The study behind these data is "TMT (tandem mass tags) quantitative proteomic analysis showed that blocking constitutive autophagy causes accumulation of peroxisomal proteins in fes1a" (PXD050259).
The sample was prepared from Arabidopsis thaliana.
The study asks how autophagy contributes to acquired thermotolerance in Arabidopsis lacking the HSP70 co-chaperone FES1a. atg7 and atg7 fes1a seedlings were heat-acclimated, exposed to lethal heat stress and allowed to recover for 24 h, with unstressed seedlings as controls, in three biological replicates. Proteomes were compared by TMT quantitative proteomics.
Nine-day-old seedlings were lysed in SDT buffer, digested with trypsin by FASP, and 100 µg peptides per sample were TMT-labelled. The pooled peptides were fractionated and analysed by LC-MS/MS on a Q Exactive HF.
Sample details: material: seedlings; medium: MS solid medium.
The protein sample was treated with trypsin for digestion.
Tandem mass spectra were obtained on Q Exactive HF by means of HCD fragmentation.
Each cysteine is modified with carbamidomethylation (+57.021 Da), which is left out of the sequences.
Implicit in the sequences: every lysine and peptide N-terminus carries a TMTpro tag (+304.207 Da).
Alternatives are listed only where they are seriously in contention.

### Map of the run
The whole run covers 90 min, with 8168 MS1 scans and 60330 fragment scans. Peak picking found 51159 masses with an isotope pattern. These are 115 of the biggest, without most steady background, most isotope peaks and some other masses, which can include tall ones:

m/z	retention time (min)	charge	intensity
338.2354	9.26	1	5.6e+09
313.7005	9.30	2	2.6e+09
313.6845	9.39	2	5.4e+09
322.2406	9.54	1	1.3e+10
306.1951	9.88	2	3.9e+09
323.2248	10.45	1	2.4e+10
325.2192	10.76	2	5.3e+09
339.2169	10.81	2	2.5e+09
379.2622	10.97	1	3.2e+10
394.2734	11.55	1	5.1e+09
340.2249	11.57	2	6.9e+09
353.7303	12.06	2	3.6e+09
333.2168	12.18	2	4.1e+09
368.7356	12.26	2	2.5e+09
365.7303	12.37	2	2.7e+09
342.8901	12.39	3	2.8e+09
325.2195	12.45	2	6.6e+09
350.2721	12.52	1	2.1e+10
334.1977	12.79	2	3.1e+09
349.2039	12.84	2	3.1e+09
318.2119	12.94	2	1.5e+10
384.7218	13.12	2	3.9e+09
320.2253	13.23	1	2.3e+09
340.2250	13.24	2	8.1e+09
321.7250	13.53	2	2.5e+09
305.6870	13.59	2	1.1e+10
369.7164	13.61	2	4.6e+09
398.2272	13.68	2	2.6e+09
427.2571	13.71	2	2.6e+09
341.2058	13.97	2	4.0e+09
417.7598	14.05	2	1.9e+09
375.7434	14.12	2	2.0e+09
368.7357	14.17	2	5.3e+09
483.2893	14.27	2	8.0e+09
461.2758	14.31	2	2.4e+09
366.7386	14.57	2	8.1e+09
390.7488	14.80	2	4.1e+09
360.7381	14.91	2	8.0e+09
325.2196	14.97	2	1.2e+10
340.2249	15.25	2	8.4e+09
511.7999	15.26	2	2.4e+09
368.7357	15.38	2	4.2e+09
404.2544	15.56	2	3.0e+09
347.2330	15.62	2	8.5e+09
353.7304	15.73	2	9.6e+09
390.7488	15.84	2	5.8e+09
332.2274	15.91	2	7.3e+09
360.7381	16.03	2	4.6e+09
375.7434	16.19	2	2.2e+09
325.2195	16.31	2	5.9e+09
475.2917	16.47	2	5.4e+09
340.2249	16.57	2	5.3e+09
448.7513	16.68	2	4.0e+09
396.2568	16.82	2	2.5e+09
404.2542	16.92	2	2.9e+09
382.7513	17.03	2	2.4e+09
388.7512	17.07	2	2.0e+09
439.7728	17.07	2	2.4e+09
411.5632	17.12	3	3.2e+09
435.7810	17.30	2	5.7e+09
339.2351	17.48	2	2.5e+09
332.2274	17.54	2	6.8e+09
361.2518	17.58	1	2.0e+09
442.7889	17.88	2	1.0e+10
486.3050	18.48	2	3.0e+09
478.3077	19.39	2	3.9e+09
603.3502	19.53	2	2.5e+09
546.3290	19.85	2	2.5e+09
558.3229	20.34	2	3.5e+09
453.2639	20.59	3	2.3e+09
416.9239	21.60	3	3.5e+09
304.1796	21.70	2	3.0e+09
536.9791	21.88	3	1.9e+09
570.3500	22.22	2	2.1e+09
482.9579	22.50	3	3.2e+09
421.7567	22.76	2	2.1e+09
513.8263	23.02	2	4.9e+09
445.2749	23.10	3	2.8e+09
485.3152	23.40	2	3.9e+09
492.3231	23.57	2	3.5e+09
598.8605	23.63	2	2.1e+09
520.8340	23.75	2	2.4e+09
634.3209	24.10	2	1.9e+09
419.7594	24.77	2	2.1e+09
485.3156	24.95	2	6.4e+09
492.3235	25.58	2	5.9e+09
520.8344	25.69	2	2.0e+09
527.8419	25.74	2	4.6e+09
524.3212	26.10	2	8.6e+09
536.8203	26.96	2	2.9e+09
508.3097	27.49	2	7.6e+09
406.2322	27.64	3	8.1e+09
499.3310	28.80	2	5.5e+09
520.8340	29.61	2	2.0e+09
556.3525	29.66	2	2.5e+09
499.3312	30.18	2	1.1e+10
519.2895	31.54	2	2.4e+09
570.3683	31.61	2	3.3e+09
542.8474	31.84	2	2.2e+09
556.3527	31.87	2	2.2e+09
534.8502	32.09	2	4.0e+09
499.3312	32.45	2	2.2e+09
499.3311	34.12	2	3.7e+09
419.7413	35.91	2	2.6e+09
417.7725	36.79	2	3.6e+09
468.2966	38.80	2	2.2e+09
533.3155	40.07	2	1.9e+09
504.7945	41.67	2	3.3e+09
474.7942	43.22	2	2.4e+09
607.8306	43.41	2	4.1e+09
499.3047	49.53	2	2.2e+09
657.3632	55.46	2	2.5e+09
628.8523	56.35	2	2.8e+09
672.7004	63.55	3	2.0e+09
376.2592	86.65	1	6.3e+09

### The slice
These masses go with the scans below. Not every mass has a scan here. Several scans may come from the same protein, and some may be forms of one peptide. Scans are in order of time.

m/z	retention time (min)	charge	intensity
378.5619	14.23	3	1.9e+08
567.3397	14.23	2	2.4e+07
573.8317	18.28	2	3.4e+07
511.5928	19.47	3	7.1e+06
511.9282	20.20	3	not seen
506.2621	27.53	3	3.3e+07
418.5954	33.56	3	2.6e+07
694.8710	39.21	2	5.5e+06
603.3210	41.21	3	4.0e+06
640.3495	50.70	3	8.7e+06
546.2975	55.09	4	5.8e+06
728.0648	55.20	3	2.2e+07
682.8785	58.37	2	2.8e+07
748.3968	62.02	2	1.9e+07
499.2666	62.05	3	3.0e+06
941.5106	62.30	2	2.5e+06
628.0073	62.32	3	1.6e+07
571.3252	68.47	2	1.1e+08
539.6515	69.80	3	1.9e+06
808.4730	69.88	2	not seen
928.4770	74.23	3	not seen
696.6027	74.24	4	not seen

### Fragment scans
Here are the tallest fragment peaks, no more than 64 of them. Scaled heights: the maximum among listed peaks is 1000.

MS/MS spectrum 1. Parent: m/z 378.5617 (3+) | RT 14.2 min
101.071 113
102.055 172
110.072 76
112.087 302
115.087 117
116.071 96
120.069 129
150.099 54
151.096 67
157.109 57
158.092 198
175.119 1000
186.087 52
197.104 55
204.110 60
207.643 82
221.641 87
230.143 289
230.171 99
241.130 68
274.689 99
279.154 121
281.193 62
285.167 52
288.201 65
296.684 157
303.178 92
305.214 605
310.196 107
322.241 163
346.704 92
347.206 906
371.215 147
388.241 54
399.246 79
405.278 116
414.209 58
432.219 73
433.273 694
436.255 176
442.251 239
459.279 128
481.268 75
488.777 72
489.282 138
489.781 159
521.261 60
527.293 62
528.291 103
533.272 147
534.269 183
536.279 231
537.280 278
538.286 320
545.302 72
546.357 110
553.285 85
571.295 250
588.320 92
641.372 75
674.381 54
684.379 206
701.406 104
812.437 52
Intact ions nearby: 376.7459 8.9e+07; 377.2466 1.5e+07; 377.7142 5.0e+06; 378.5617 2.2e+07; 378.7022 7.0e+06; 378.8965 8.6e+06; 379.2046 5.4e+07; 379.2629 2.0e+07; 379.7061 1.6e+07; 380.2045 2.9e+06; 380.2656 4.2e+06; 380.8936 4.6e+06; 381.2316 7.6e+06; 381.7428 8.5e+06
Best hit: QIEAGRR
Posterior probability: 90%
Labelled peaks: 101.071 -> Q immonium | 102.055 -> E immonium | 112.087 -> R-NH3 immonium | 157.109 -> y1-H2O | 158.092 -> y1-NH3 | 175.119 -> y1 | 230.143 -> y4++ | 285.167 -> int AGR | 305.214 -> whole tag | 371.215 -> y3-NH3 | 388.241 -> y3 | 405.278 -> a1 | 414.209 -> int EAGR | 433.273 -> b1 | 442.251 -> y4-NH3 | 459.279 -> y4 | 546.357 -> b2 | 571.295 -> y5-NH3 | 588.320 -> y5 | 684.379 -> y6-NH3 | 701.406 -> y6

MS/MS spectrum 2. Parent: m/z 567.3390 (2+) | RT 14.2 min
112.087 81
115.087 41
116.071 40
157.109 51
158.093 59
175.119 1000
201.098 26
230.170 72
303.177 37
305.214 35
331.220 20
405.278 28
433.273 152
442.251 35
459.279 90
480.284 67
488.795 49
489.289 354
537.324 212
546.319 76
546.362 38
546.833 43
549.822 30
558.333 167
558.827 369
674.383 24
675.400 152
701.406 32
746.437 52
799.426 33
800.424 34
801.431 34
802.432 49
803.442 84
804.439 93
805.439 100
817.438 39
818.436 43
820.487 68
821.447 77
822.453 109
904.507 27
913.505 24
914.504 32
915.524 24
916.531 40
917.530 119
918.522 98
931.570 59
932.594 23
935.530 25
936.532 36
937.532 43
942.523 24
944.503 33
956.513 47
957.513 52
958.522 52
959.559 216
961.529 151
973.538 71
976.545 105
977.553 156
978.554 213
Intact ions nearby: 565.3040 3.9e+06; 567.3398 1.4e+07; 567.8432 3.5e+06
Same neutral mass as scan 1, in a different charge state and at about the same time. Recurring here: that scan's b1, b2, y1, y4 and y6.
Best hit: QIEAGRR
Posterior probability: 75%
Could also be: another sequence or form [25%]
Labelled peaks: 112.087 -> R-NH3 immonium | 157.109 -> y1-H2O | 158.093 -> y1-NH3 | 175.119 -> y1 | 305.214 -> whole tag | 331.220 -> y2 | 405.278 -> a1 | 433.273 -> b1 | 442.251 -> y4-NH3 | 459.279 -> y4 | 480.284 -> b6++ | 546.362 -> b2 | 558.333 -> p-H2O++ | 558.827 -> p-NH3++ | 675.400 -> b3 | 701.406 -> y6 | 746.437 -> b4 | 931.570 -> a6 | 959.559 -> b6

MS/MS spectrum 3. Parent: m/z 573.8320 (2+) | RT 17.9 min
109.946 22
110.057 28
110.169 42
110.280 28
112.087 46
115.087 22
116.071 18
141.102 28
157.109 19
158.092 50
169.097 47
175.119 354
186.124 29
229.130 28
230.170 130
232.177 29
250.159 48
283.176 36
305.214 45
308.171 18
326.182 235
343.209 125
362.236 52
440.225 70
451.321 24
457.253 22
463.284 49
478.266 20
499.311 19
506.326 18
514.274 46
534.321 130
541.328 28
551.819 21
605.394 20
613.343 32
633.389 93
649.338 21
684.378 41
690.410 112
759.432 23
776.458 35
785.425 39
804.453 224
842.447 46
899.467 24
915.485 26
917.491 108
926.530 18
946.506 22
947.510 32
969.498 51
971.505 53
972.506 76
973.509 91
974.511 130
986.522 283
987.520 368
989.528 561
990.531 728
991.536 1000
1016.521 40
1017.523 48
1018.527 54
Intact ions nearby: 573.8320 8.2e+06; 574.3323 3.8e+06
Best hit: GTAVGNPAR
Posterior probability: 99%
Labelled peaks: 112.087 -> R-NH3 immonium | 157.109 -> y1-H2O | 158.092 -> y1-NH3 | 175.119 -> y1 | 229.130 -> y4++ | 305.214 -> whole tag | 326.182 -> y3-NH3 | 343.209 -> y3 | 362.236 -> b1 | 440.225 -> y4-NH3 | 457.253 -> y4 | 463.284 -> b2 | 506.326 -> a3 | 514.274 -> y5 | 534.321 -> b3 | 605.394 -> a4 | 613.343 -> y6 | 633.389 -> b4 | 684.378 -> y7 | 690.410 -> b5 | 776.458 -> a6 | 785.425 -> y8 | 804.453 -> b6

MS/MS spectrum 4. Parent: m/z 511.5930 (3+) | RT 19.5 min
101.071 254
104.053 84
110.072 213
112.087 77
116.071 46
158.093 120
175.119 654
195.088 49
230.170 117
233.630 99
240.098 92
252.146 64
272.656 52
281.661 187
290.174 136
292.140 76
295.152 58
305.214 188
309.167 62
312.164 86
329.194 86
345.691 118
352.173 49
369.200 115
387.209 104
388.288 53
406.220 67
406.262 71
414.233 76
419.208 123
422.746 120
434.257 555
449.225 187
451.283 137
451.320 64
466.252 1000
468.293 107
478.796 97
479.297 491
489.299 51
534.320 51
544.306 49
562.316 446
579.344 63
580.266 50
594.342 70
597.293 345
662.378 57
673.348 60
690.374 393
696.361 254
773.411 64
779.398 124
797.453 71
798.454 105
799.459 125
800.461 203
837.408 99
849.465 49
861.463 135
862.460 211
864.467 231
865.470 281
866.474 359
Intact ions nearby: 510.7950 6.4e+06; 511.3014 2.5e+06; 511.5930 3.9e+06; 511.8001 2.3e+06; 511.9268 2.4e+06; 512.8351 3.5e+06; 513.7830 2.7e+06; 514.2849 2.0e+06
Best hit: EQQM[Oxidation]VMPGHR
Posterior probability: 99%
Labelled peaks: 101.071 -> Q immonium | 104.053 -> M immonium | 110.072 -> H immonium | 112.087 -> R-NH3 immonium | 158.093 -> y1-NH3 | 175.119 -> y1 | 195.088 -> int GH | 233.630 -> y4++ | 292.140 -> int PGH | 295.152 -> y2-NH3 | 305.214 -> whole tag | 352.173 -> y3-NH3 | 369.200 -> y3 | 406.262 -> a1 | 434.257 -> b1 | 449.225 -> y4-NH3 | 466.252 -> y4 | 534.320 -> a2 | 544.306 -> b2-H2O | 562.316 -> b2 | 580.266 -> y5-NH3 | 597.293 -> y5 | 662.378 -> a3 | 673.348 -> b3-NH3 | 690.374 -> b3 | 696.361 -> y6 | 773.411 -> b4-CH4SO | 779.398 -> y7-CH4SO | 837.408 -> b4

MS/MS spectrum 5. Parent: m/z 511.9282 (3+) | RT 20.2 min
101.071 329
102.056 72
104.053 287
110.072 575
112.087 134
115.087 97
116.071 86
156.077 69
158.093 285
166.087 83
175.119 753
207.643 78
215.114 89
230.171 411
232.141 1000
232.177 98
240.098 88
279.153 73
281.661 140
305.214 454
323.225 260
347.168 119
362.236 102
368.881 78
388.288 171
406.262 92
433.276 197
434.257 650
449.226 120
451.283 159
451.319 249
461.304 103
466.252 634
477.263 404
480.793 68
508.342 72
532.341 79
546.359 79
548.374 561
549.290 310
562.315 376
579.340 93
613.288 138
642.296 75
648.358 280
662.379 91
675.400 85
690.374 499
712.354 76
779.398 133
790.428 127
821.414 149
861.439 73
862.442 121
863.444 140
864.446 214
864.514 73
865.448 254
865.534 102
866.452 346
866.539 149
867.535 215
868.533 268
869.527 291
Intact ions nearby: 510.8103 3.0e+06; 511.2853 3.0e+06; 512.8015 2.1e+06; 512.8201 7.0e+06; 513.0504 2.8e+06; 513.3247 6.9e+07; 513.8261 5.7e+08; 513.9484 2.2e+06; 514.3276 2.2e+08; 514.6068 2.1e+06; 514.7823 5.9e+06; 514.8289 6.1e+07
Best hit: EQQMVM[Oxidation]PGHR as its M+1 isotope
Posterior probability: 98%
Labelled peaks: 101.071 -> Q immonium | 102.056 -> E immonium | 104.053 -> M immonium | 110.072 -> H immonium | 112.087 -> R-NH3 immonium | 158.093 -> y1-NH3 | 175.119 -> y1 | 305.214 -> whole tag | 406.262 -> a1 | 434.257 -> b1 | 449.226 -> y4-NH3 | 466.252 -> y4 | 549.290 -> y5-CH4SO | 562.315 -> b2 | 613.288 -> y5 | 648.358 -> y6-CH4SO | 662.379 -> a3 | 690.374 -> b3 | 712.354 -> y6 | 779.398 -> y7-CH4SO | 821.414 -> b4

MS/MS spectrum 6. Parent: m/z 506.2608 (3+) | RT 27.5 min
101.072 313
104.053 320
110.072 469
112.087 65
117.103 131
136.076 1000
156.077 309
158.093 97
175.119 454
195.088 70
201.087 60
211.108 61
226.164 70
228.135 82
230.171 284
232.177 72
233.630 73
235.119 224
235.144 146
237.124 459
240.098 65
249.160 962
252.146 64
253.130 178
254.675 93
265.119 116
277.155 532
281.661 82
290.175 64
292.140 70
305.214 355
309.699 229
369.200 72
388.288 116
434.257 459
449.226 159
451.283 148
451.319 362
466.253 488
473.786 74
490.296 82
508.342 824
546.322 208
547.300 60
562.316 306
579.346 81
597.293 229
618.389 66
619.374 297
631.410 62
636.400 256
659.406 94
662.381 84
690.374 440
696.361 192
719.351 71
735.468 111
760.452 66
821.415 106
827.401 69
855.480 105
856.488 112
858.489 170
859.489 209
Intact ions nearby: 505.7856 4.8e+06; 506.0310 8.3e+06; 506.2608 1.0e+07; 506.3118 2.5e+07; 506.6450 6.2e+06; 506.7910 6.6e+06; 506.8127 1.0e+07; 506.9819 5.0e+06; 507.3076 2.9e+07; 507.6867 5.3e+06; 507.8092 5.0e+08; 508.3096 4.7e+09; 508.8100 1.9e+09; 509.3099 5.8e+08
Compared with scan 4, this peptide measures about 16.00 Da lighter. Shared peaks include scan 4's b2, b3, y1, y3, y4, y4++, y5 and y6. Shifted by that mass: scan 4's b4 to 821.415.
Best hit: EQQMVMPGHR
Posterior probability: 99%
Labelled peaks: 101.072 -> Q immonium | 104.053 -> M immonium | 110.072 -> H immonium | 112.087 -> R-NH3 immonium | 158.093 -> y1-NH3 | 175.119 -> y1 | 233.630 -> y4++ | 292.140 -> int PGH | 305.214 -> whole tag | 369.200 -> y3 | 434.257 -> b1 | 449.226 -> y4-NH3 | 466.253 -> y4 | 562.316 -> b2 | 597.293 -> y5 | 662.381 -> a3 | 690.374 -> b3 | 696.361 -> y6 | 821.415 -> b4 | 827.401 -> y7

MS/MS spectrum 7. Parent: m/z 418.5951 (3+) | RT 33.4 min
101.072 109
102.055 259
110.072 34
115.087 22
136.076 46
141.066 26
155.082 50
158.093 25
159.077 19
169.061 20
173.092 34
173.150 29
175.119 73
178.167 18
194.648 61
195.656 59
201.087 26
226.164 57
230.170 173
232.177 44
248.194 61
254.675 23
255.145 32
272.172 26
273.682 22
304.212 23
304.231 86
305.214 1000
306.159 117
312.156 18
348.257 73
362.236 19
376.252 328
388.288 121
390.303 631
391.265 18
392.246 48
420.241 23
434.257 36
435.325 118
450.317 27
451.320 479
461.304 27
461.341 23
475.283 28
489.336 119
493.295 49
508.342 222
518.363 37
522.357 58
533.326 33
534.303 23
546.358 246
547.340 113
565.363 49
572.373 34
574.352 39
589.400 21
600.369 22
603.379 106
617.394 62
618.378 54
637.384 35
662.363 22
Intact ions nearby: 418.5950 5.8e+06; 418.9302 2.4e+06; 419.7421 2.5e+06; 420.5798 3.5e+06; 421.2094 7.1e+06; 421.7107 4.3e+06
Best hit: GLAGEAK
Posterior probability: 75%
Could also be: another sequence or form [25%]
Labelled peaks: 102.055 -> E immonium | 226.164 -> y1++ | 305.214 -> whole tag | 362.236 -> b1 | 451.320 -> y1 | 518.363 -> a3 | 522.357 -> y2 | 546.358 -> b3 | 603.379 -> b4

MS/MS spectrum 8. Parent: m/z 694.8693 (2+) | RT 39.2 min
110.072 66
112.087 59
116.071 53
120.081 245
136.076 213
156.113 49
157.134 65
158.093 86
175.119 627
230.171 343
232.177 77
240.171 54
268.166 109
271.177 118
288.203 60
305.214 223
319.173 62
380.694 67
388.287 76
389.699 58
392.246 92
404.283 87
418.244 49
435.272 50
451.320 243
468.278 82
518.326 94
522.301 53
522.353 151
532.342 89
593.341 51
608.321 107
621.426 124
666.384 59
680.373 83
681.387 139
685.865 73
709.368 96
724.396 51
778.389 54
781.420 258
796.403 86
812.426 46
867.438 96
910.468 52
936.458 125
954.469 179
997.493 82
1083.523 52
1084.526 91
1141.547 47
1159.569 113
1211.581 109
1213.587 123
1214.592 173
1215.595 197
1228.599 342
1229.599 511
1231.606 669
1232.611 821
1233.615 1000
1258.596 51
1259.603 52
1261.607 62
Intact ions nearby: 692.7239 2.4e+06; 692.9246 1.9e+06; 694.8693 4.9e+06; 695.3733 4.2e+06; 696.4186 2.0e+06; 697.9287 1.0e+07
Best hit: SSETSASFIR
Posterior probability: 99%
Labelled peaks: 112.087 -> R-NH3 immonium | 120.081 -> F immonium | 158.093 -> y1-NH3 | 175.119 -> y1 | 271.177 -> y2-NH3 | 288.203 -> y2 | 305.214 -> whole tag | 392.246 -> b1 | 418.244 -> y3-NH3 | 435.272 -> y3 | 522.301 -> y4 | 593.341 -> y5 | 608.321 -> b3 | 680.373 -> y6 | 685.865 -> p-H2O++ | 709.368 -> b4 | 778.389 -> b5-H2O | 781.420 -> y7 | 796.403 -> b5 | 867.438 -> b6 | 910.468 -> y8 | 936.458 -> b7-H2O | 954.469 -> b7 | 997.493 -> y9 | 1083.523 -> b8-H2O

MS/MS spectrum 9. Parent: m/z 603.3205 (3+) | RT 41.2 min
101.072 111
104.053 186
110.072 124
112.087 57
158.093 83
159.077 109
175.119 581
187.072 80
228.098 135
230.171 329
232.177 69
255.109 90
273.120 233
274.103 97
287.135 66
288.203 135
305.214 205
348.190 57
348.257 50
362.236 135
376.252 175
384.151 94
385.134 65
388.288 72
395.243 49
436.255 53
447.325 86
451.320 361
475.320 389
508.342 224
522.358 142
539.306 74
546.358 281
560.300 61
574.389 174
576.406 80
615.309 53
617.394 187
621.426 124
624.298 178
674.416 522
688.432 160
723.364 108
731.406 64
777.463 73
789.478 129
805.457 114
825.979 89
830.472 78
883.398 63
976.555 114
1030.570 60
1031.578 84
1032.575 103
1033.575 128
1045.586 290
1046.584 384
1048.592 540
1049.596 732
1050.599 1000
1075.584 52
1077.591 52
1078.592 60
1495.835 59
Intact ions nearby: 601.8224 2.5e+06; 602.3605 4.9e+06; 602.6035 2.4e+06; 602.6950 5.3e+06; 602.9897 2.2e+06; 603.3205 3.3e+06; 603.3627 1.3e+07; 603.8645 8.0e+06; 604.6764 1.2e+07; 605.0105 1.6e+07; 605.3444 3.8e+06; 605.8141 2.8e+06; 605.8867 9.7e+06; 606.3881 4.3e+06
Best hit: GM[Oxidation]DVCISTTAK as its M+1 isotope
Posterior probability: 60%
Could also be: another sequence or form [40%]
Labelled peaks: 104.053 -> M immonium | 305.214 -> whole tag | 362.236 -> b1 | 451.320 -> y1 | 522.358 -> y2 | 560.300 -> b3-CH4SO | 624.298 -> b3 | 723.364 -> b4 | 883.398 -> b5

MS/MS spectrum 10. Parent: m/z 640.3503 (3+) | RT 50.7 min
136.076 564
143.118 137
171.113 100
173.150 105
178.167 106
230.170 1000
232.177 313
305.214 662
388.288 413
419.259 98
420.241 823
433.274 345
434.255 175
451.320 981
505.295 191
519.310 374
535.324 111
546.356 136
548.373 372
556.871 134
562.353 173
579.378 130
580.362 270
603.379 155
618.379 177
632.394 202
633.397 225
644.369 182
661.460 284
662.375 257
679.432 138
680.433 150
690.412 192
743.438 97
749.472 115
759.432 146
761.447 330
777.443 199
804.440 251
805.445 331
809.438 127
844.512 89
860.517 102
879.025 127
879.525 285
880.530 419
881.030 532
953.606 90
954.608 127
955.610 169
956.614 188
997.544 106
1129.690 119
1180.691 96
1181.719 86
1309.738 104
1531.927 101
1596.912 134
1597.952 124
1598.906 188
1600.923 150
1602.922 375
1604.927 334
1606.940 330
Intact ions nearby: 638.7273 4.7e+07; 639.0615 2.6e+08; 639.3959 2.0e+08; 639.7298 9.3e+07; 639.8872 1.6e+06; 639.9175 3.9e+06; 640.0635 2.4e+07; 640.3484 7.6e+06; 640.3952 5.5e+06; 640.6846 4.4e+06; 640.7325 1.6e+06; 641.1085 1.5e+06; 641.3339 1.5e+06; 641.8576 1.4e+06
Best hit: QIGSSYGLDDQK
Posterior probability: 99%
Labelled peaks: 136.076 -> Y immonium | 305.214 -> whole tag | 433.274 -> b1 | 451.320 -> y1 | 546.356 -> b2 | 562.353 -> y2-NH3 | 579.378 -> y2 | 603.379 -> b3 | 690.412 -> b4 | 759.432 -> b5-H2O | 777.443 -> b5 | 809.438 -> y4

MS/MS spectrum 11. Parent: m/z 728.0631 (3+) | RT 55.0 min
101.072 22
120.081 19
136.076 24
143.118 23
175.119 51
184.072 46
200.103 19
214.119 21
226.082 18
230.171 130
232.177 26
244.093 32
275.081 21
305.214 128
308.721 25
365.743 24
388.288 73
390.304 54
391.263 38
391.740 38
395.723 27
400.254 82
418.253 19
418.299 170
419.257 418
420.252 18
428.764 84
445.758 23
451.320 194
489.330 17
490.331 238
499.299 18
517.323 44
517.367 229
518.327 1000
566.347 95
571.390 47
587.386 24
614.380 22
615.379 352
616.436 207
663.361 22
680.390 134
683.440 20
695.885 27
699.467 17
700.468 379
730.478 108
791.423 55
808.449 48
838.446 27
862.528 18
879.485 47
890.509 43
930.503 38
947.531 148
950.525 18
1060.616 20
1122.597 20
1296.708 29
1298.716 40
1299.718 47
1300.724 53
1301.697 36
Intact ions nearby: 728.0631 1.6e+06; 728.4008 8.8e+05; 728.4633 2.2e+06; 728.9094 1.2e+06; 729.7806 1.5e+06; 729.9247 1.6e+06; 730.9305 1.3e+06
Best hit: IVVNCGIGDAAQNDK
Posterior probability: 99%
Labelled peaks: 101.072 -> Q immonium | 244.093 -> int GDA | 305.214 -> whole tag | 390.304 -> a1 | 395.723 -> y4-H2O++ | 418.299 -> b1 | 451.320 -> y1 | 517.367 -> b2 | 566.347 -> y2 | 616.436 -> b3 | 663.361 -> y3-NH3 | 680.390 -> y3 | 730.478 -> b4 | 791.423 -> y4-NH3 | 808.449 -> y4 | 879.485 -> y5 | 890.509 -> b5 | 930.503 -> b6-NH3 | 947.531 -> b6 | 950.525 -> y6 | 1060.616 -> b7

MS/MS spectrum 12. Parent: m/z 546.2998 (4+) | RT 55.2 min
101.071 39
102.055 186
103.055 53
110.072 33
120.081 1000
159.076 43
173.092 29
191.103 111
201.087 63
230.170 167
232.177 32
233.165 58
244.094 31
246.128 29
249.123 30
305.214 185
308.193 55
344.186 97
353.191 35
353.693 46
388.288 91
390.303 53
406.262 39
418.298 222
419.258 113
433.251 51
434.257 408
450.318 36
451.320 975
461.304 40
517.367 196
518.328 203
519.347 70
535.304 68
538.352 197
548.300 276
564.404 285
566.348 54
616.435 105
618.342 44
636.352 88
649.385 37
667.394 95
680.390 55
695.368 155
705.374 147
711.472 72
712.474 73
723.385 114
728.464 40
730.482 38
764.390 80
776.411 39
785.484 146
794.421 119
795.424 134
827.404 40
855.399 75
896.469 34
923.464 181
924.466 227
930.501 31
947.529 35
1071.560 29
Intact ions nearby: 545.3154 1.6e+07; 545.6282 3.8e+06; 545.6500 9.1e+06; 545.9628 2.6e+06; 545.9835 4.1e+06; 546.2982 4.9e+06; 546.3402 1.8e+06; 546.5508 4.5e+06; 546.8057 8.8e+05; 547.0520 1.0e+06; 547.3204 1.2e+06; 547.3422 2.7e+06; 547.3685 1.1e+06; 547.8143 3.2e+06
Same neutral mass as scan 11, at another charge and at about the same time. Recurring here: scan 11's b1, b2, b3, b4, b6, y1, y2 and y3.
Best hit: IVVNCGIGDAAQNDK
Posterior probability: 99%
Labelled peaks: 101.071 -> Q immonium | 244.094 -> int GDA | 305.214 -> whole tag | 390.303 -> a1 | 418.298 -> b1 | 451.320 -> y1 | 517.367 -> b2 | 566.348 -> y2 | 616.435 -> b3 | 680.390 -> y3 | 712.474 -> b4-H2O | 730.482 -> b4 | 930.501 -> b6-NH3 | 947.529 -> b6

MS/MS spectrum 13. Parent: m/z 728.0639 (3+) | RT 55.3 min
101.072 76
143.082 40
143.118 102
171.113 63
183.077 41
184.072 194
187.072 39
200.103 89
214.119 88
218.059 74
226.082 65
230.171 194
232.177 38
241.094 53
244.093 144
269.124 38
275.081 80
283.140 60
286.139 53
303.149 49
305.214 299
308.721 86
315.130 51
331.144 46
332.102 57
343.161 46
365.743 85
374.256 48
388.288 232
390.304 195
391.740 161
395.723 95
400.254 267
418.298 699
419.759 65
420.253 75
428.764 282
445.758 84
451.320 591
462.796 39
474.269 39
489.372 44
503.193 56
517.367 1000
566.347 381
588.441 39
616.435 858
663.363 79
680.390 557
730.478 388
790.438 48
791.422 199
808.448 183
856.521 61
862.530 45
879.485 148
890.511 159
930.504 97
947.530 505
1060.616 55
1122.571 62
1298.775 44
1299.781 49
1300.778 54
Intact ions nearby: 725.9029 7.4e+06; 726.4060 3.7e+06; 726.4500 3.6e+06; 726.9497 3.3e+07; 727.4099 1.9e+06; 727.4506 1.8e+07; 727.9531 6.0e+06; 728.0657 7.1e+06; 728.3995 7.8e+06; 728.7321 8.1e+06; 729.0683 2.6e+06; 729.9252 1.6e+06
The same neutral mass as scan 12, in a different charge state and at about the same time. Shared peaks include that scan's b1, b2, b3, b4, b6, y1, y2 and y3.
Best hit: IVVNCGIGDAAQNDK
Posterior probability: 99%
Labelled peaks: 101.072 -> Q immonium | 143.082 -> int AA | 143.118 -> int GI-CO | 171.113 -> int GI | 187.072 -> int DA | 200.103 -> int AQ | 214.119 -> int VN | 218.059 -> int CG | 244.093 -> int GDA | 275.081 -> int NC | 286.139 -> int IGD | 305.214 -> whole tag | 315.130 -> int GDAA | 331.144 -> int CGI | 332.102 -> int NCG | 343.161 -> int GIGD | 390.304 -> a1 | 395.723 -> y4-H2O++ | 418.298 -> b1 | 451.320 -> y1 | 489.372 -> a2 | 517.367 -> b2 | 566.347 -> y2 | 588.441 -> a3 | 616.435 -> b3 | 663.363 -> y3-NH3 | 680.390 -> y3 | 730.478 -> b4 | 790.438 -> y4-H2O | 791.422 -> y4-NH3 | 808.448 -> y4 | 879.485 -> y5 | 890.511 -> b5 | 930.504 -> b6-NH3 | 947.530 -> b6 | 1060.616 -> b7 | 1122.571 -> y8

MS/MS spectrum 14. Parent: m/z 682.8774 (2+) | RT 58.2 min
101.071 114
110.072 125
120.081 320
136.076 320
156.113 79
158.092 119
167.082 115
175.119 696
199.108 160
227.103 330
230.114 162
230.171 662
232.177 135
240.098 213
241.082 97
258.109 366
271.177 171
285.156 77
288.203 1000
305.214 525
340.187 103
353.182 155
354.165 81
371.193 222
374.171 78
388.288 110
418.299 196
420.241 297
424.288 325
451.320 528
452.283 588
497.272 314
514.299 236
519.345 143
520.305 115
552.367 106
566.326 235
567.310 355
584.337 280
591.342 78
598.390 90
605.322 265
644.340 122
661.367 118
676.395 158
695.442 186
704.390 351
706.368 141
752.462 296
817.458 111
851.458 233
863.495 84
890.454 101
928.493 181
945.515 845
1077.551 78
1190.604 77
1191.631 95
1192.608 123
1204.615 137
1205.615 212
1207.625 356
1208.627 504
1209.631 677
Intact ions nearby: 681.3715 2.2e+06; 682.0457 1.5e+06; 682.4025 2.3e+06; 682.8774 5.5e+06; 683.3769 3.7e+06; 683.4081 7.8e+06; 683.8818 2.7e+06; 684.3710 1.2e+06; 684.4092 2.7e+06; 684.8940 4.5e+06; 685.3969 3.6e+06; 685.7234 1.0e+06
Best hit: DQGVFPEIR
Posterior probability: 99%
Labelled peaks: 101.071 -> Q immonium | 120.081 -> F immonium | 158.092 -> y1-NH3 | 175.119 -> y1 | 271.177 -> y2-NH3 | 285.156 -> int QGV | 288.203 -> y2 | 305.214 -> whole tag | 340.187 -> int PEI | 374.171 -> int FPE | 420.241 -> b1 | 497.272 -> y4-NH3 | 514.299 -> y4 | 520.305 -> a2 | 605.322 -> b3 | 644.340 -> y5-NH3 | 661.367 -> y5 | 676.395 -> a4 | 704.390 -> b4 | 817.458 -> y7 | 851.458 -> b5 | 928.493 -> y8-NH3 | 945.515 -> y8 | 1077.551 -> b7

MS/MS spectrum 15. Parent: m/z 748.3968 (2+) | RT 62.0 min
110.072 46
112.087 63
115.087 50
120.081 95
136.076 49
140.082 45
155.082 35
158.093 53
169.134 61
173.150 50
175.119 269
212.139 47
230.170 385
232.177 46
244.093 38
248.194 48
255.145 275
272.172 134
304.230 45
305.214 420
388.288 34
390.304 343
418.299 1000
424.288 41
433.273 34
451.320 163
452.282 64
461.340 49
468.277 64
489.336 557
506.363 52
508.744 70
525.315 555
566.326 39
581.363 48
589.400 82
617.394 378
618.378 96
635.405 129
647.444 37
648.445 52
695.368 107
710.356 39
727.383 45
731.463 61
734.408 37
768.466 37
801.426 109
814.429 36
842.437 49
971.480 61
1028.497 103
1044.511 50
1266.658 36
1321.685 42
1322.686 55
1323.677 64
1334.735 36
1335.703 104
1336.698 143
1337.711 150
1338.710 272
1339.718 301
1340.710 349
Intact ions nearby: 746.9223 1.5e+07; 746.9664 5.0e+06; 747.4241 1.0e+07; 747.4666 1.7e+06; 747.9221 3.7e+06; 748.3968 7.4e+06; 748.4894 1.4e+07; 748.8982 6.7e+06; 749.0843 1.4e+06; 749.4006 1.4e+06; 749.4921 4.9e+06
Best hit: FNEFEGPVPR
Posterior probability: 99%
Labelled peaks: 112.087 -> R-NH3 immonium | 120.081 -> F immonium | 158.093 -> y1-NH3 | 175.119 -> y1 | 255.145 -> y2-NH3 | 272.172 -> y2 | 305.214 -> whole tag | 424.288 -> a1 | 452.282 -> b1 | 525.315 -> y5 | 566.326 -> b2 | 695.368 -> b3 | 801.426 -> y7 | 842.437 -> b4 | 971.480 -> b5 | 1028.497 -> b6 | 1044.511 -> y9 | 1321.685 -> b9 | 1322.686 -> b9 iso1

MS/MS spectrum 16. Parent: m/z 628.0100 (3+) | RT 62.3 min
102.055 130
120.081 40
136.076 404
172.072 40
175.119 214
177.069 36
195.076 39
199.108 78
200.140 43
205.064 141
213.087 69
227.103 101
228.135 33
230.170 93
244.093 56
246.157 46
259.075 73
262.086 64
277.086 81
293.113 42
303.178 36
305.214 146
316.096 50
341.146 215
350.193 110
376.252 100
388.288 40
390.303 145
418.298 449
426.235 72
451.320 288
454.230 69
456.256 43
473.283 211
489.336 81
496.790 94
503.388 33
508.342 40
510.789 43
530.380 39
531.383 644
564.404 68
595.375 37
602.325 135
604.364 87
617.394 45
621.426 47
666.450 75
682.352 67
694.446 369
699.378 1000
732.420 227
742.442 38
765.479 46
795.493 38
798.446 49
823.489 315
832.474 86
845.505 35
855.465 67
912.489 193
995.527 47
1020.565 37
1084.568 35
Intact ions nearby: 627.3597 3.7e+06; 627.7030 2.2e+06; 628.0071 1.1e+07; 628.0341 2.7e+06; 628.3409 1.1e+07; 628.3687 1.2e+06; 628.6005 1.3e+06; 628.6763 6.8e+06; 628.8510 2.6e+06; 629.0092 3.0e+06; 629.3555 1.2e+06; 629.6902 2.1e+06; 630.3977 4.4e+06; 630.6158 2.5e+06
Best hit: ILYEM[Oxidation]GGVPENIAR
Posterior probability: 99%
Labelled peaks: 102.055 -> E immonium | 136.076 -> Y immonium | 175.119 -> y1 | 177.069 -> int M[Oxidation]G-CO | 199.108 -> int PE-CO | 200.140 -> int NI-CO | 205.064 -> int M[Oxidation]G | 227.103 -> int PE | 228.135 -> int NI | 244.093 -> int EN | 246.157 -> y2 | 259.075 -> int EM[Oxidation]-H2O | 262.086 -> int M[Oxidation]GG | 277.086 -> int EM[Oxidation] | 293.113 -> int YE | 305.214 -> whole tag | 341.146 -> int PEN | 350.193 -> y6++ | 390.303 -> a1 | 418.298 -> b1 | 454.230 -> int PENI | 456.256 -> y4-NH3 | 473.283 -> y4 | 503.388 -> a2 | 531.383 -> b2 | 602.325 -> y5 | 666.450 -> a3 | 682.352 -> y6-NH3 | 694.446 -> b3 | 699.378 -> y6 | 795.493 -> a4 | 798.446 -> y7 | 823.489 -> b4 | 855.465 -> y8 | 912.489 -> y9 | 995.527 -> y10-CH4SO | 1020.565 -> b7-CH4SO | 1084.568 -> b7

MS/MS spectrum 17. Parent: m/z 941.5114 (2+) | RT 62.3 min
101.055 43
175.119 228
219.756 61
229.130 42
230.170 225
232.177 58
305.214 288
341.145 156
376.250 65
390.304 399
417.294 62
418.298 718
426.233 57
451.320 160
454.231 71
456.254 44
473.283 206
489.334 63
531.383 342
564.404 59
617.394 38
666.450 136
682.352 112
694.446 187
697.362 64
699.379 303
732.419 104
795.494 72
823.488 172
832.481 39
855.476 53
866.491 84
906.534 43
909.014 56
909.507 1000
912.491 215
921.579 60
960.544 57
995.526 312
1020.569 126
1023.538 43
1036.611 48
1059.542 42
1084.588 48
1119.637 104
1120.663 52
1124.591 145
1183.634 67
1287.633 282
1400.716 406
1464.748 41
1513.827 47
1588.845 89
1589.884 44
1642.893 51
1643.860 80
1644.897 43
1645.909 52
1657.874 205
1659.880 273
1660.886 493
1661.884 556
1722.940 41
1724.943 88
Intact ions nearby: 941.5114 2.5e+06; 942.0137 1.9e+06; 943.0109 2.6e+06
The same neutral mass as scan 16, at another charge and at about the same time. The peaks in common include that scan's b2, b3, b4, y1, y4, y6, y8 and y9.
Best hit: ILYEM[Oxidation]GGVPENIAR
Posterior probability: 99%
Labelled peaks: 175.119 -> y1 | 229.130 -> y2-NH3 | 305.214 -> whole tag | 341.145 -> int PEN | 390.304 -> a1 | 418.298 -> b1 | 454.231 -> int PENI | 456.254 -> y4-NH3 | 473.283 -> y4 | 531.383 -> b2 | 666.450 -> a3 | 682.352 -> y6-NH3 | 694.446 -> b3 | 699.379 -> y6 | 795.494 -> a4 | 823.488 -> b4 | 855.476 -> y8 | 909.507 -> p-CH4SO++ | 912.491 -> y9 | 995.526 -> y10-CH4SO | 1020.569 -> b7-CH4SO | 1119.637 -> b8-CH4SO | 1183.634 -> b8 | 1287.633 -> y12-CH4SO | 1400.716 -> y13-CH4SO

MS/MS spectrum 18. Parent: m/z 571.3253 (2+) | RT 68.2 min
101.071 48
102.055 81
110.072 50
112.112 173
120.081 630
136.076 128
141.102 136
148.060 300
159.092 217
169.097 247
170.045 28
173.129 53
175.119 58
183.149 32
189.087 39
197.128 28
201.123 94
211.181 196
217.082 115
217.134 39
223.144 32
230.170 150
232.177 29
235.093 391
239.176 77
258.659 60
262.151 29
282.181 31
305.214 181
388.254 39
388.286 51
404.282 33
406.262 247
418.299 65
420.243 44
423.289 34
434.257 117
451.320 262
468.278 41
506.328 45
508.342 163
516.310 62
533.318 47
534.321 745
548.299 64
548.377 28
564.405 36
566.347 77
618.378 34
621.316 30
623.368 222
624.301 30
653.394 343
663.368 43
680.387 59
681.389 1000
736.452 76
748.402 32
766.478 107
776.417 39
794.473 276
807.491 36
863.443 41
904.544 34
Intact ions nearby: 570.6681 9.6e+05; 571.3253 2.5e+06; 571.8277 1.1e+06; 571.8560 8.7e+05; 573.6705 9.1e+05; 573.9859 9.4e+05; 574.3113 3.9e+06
Best hit: TQFIISE
Posterior probability: 95%
Labelled peaks: 101.071 -> Q immonium | 102.055 -> E immonium | 120.081 -> F immonium | 148.060 -> y1 | 173.129 -> int IS-CO | 201.123 -> int IS | 217.082 -> y2-H2O | 235.093 -> y2 | 305.214 -> whole tag | 406.262 -> b1 | 506.328 -> a2 | 516.310 -> b2-H2O | 534.321 -> b2 | 653.394 -> a3 | 681.389 -> b3 | 766.478 -> a4 | 794.473 -> b4

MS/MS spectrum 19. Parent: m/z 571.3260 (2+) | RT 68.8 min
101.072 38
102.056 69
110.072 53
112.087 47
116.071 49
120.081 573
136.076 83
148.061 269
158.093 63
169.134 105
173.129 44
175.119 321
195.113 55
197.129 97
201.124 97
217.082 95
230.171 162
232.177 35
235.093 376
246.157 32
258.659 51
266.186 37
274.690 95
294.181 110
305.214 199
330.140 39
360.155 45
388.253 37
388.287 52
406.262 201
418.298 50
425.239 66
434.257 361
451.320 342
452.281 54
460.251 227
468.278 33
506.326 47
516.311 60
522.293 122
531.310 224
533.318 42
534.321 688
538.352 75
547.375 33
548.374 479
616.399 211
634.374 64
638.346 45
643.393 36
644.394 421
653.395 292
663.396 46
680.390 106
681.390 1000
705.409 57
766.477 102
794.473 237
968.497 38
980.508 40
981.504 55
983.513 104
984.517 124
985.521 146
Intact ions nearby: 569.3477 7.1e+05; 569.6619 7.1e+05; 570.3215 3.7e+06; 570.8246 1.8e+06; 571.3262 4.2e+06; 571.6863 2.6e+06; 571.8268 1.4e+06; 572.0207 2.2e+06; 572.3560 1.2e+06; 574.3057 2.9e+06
The same precursor as scan 18. Recurring here: that scan's b1, b2, b3, b4, y1 and y2.
Best hit: TQFIISE
Posterior probability: 98%
Labelled peaks: 101.072 -> Q immonium | 102.056 -> E immonium | 120.081 -> F immonium | 148.061 -> y1 | 173.129 -> int IS-CO | 201.124 -> int IS | 217.082 -> y2-H2O | 235.093 -> y2 | 305.214 -> whole tag | 406.262 -> b1 | 506.326 -> a2 | 516.311 -> b2-H2O | 534.321 -> b2 | 653.395 -> a3 | 681.390 -> b3 | 766.477 -> a4 | 794.473 -> b4

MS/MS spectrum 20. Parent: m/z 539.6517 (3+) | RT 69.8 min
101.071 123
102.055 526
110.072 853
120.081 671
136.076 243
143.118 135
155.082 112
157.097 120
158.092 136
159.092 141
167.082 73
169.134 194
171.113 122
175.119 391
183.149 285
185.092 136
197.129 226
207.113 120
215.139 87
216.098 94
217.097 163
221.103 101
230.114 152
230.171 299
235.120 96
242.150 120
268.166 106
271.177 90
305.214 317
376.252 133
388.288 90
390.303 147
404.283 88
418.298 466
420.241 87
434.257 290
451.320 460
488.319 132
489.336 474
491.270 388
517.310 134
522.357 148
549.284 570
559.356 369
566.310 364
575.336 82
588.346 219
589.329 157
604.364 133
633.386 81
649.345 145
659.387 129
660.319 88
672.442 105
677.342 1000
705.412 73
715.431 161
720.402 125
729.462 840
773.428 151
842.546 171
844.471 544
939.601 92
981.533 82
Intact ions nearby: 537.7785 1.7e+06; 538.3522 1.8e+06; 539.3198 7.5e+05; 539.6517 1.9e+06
Best hit: EDQPLGIAVTLR as its M+1 isotope
Posterior probability: 99%
Labelled peaks: 101.071 -> Q immonium | 102.055 -> E immonium | 158.092 -> y1-NH3 | 175.119 -> y1 | 242.150 -> int GIA | 268.166 -> int PLG | 271.177 -> y2-NH3 | 305.214 -> whole tag | 434.257 -> b1 | 488.319 -> y4 | 549.284 -> b2 | 559.356 -> y5 | 649.345 -> a3 | 660.319 -> b3-NH3 | 672.442 -> y6 | 677.342 -> b3 | 729.462 -> y7 | 842.546 -> y8 | 939.601 -> y9

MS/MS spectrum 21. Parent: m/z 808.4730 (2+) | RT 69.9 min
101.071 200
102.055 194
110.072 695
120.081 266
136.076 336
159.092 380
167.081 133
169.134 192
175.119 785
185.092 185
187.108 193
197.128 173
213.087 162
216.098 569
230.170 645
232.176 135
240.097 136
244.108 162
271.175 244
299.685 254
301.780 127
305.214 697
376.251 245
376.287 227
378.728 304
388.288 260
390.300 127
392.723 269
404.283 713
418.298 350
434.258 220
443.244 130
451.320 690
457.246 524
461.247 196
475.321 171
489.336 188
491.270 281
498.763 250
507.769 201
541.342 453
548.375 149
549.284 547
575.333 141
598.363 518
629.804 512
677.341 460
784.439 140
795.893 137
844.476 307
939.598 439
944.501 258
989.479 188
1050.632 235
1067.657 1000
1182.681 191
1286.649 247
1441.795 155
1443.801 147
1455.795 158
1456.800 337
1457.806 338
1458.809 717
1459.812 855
Best hit: EDQPLGIAVTLR
Posterior probability: 90%
Labelled peaks: 101.071 -> Q immonium | 102.055 -> E immonium | 175.119 -> y1 | 271.175 -> y2-NH3 | 305.214 -> whole tag | 434.258 -> b1 | 541.342 -> y5-H2O | 549.284 -> b2 | 677.341 -> b3 | 939.598 -> y9 | 944.501 -> b6 | 1050.632 -> y10-NH3 | 1067.657 -> y10 | 1182.681 -> y11

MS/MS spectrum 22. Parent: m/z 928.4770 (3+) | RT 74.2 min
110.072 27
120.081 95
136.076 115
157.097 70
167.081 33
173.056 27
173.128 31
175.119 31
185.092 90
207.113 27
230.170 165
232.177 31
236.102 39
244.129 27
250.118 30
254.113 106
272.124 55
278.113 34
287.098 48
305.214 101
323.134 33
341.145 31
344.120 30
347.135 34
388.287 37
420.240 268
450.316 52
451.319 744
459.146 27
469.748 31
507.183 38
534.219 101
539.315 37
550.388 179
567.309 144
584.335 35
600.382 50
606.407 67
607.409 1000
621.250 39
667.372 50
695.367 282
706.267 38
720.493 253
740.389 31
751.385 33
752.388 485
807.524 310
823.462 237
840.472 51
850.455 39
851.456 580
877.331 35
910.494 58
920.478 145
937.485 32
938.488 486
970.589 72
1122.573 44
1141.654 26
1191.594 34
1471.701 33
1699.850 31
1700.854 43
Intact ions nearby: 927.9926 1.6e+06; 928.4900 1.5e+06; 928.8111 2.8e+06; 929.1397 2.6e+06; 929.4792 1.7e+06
Best hit: DFQGVSPSSFDGNGNYSIGVK
Posterior probability: 99%
Labelled peaks: 120.081 -> F immonium | 136.076 -> Y immonium | 157.097 -> int GV | 167.081 -> int SP-H2O | 173.056 -> int DG | 185.092 -> int SP | 244.129 -> int GVS | 250.118 -> int NY-CO | 254.113 -> int SPS-H2O | 272.124 -> int SPS | 278.113 -> int NY | 287.098 -> int DGN | 305.214 -> whole tag | 344.120 -> int DGNG | 420.240 -> b1 | 451.319 -> y1 | 534.219 -> int PSSFD | 539.315 -> a2 | 550.388 -> y2 | 567.309 -> b2 | 607.409 -> y3 | 667.372 -> a3 | 695.367 -> b3 | 720.493 -> y4 | 752.388 -> b4 | 807.524 -> y5 | 823.462 -> a5 | 851.456 -> b5 | 910.494 -> a6 | 920.478 -> b6-H2O | 938.488 -> b6 | 970.589 -> y6 | 1122.573 -> b8 | 1141.654 -> y8 | 1191.594 -> b9-H2O | 1471.701 -> b11

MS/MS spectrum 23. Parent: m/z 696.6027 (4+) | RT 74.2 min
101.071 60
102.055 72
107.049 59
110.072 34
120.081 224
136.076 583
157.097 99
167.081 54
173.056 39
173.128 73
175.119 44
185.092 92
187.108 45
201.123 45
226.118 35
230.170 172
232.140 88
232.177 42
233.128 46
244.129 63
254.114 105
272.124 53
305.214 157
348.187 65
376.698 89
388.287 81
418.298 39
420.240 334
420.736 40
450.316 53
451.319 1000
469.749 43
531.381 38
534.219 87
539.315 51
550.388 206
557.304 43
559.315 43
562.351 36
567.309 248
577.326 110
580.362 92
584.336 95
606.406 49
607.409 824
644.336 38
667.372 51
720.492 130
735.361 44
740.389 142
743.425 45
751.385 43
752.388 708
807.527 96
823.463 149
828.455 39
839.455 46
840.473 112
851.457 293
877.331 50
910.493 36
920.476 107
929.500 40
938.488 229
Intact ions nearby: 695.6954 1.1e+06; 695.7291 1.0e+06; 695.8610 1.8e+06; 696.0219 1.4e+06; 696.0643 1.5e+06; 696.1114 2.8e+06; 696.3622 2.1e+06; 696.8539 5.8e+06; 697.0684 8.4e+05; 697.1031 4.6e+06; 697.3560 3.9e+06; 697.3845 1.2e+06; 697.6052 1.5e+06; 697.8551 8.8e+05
The same neutral mass as scan 22, at another charge and at about the same time. Recurring here: scan 22's b4, b5, b6, y1, y2, y3, y4 and y5.
Best hit: DFQGVSPSSFDGNGNYSIGVK
Posterior probability: 90%
Labelled peaks: 101.071 -> Q immonium | 120.081 -> F immonium | 136.076 -> Y immonium | 157.097 -> int GV | 167.081 -> int SP-H2O | 173.056 -> int DG | 173.128 -> int SI-CO | 185.092 -> int SP | 187.108 -> int VS | 201.123 -> int SI | 226.118 -> int GVS-H2O | 244.129 -> int GVS | 254.114 -> int SPS-H2O | 272.124 -> int SPS | 305.214 -> whole tag | 420.240 -> b1 | 451.319 -> y1 | 534.219 -> int PSSFD | 539.315 -> a2 | 550.388 -> y2 | 567.309 -> b2 | 607.409 -> y3 | 667.372 -> a3 | 720.492 -> y4 | 735.361 -> b4-NH3 | 752.388 -> b4 | 807.527 -> y5 | 823.463 -> a5 | 851.457 -> b5 | 910.493 -> a6 | 920.476 -> b6-H2O | 938.488 -> b6

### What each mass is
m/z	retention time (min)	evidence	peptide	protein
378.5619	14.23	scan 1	QIEAGRR	rpl16 (or a close relative)
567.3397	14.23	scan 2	QIEAGRR (uncertain)	rpl16 (or a close relative), if the peptide is right
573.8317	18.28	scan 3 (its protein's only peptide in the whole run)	GTAVGNPAR	SAT5 (rests on one peptide)
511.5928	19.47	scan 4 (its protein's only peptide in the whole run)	EQQM[Oxidation]VMPGHR	Translocon Sec61/SecY plug domain-containing protein (A0A654EF34) (rests on one peptide)
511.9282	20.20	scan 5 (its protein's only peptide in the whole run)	EQQMVM[Oxidation]PGHR as its M+1 isotope	Translocon Sec61/SecY plug domain-containing protein (A0A654EF34) (rests on one peptide)
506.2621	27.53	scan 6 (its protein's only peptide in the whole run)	EQQMVMPGHR	Translocon Sec61/SecY plug domain-containing protein (A0A654EF34) (rests on one peptide)
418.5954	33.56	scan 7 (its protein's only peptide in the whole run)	GLAGEAK (uncertain)	FAB1D, if the peptide is right (rests on one peptide)
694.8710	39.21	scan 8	SSETSASFIR	QSOX2 (or a close relative)
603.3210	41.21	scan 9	GM[Oxidation]DVCISTTAK as its M+1 isotope (uncertain)	RPL5, if the peptide is right
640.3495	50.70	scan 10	QIGSSYGLDDQK	QSOX2 (or a close relative)
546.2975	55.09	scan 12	IVVNCGIGDAAQNDK	RPL5
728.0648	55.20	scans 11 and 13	IVVNCGIGDAAQNDK	RPL5
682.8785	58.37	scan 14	DQGVFPEIR	RPL5
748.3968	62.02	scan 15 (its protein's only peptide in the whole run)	FNEFEGPVPR	LRX5 (rests on one peptide)
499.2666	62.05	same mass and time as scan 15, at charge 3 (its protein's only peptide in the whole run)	FNEFEGPVPR	LRX5 (rests on one peptide)
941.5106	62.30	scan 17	ILYEM[Oxidation]GGVPENIAR	rpl16
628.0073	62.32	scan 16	ILYEM[Oxidation]GGVPENIAR	rpl16
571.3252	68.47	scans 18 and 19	TQFIISE	rpl16
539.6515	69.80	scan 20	EDQPLGIAVTLR as its M+1 isotope	RPL5
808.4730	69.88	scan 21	EDQPLGIAVTLR	RPL5
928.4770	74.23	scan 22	DFQGVSPSSFDGNGNYSIGVK	RPL5
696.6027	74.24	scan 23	DFQGVSPSSFDGNGNYSIGVK	RPL5

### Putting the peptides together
- Scans 1, 16, 17, 18 and 19: 3 peptides of Large ribosomal subunit protein uL16c (rpl16, P56793). These scans cover residues 46-52, 102-115 and 129-135 of its 135 residues. 1 of the peptides could also come from a close relative. Scan 2 may belong here too.
- Scans 8 and 10: 2 peptides of Sulfhydryl oxidase 2 (QSOX2, Q9ZU40). These scans cover residues 162-173 and 215-224 of its 495 residues. Each could also come from a close relative.
- Scans 11, 12, 13, 14, 20, 21, 22 and 23: 4 peptides of Large ribosomal subunit protein uL5c (RPL5, O04603). These scans cover residues 89-103, 136-147 and 168-197 of its 262 residues. Scan 9 may belong here too.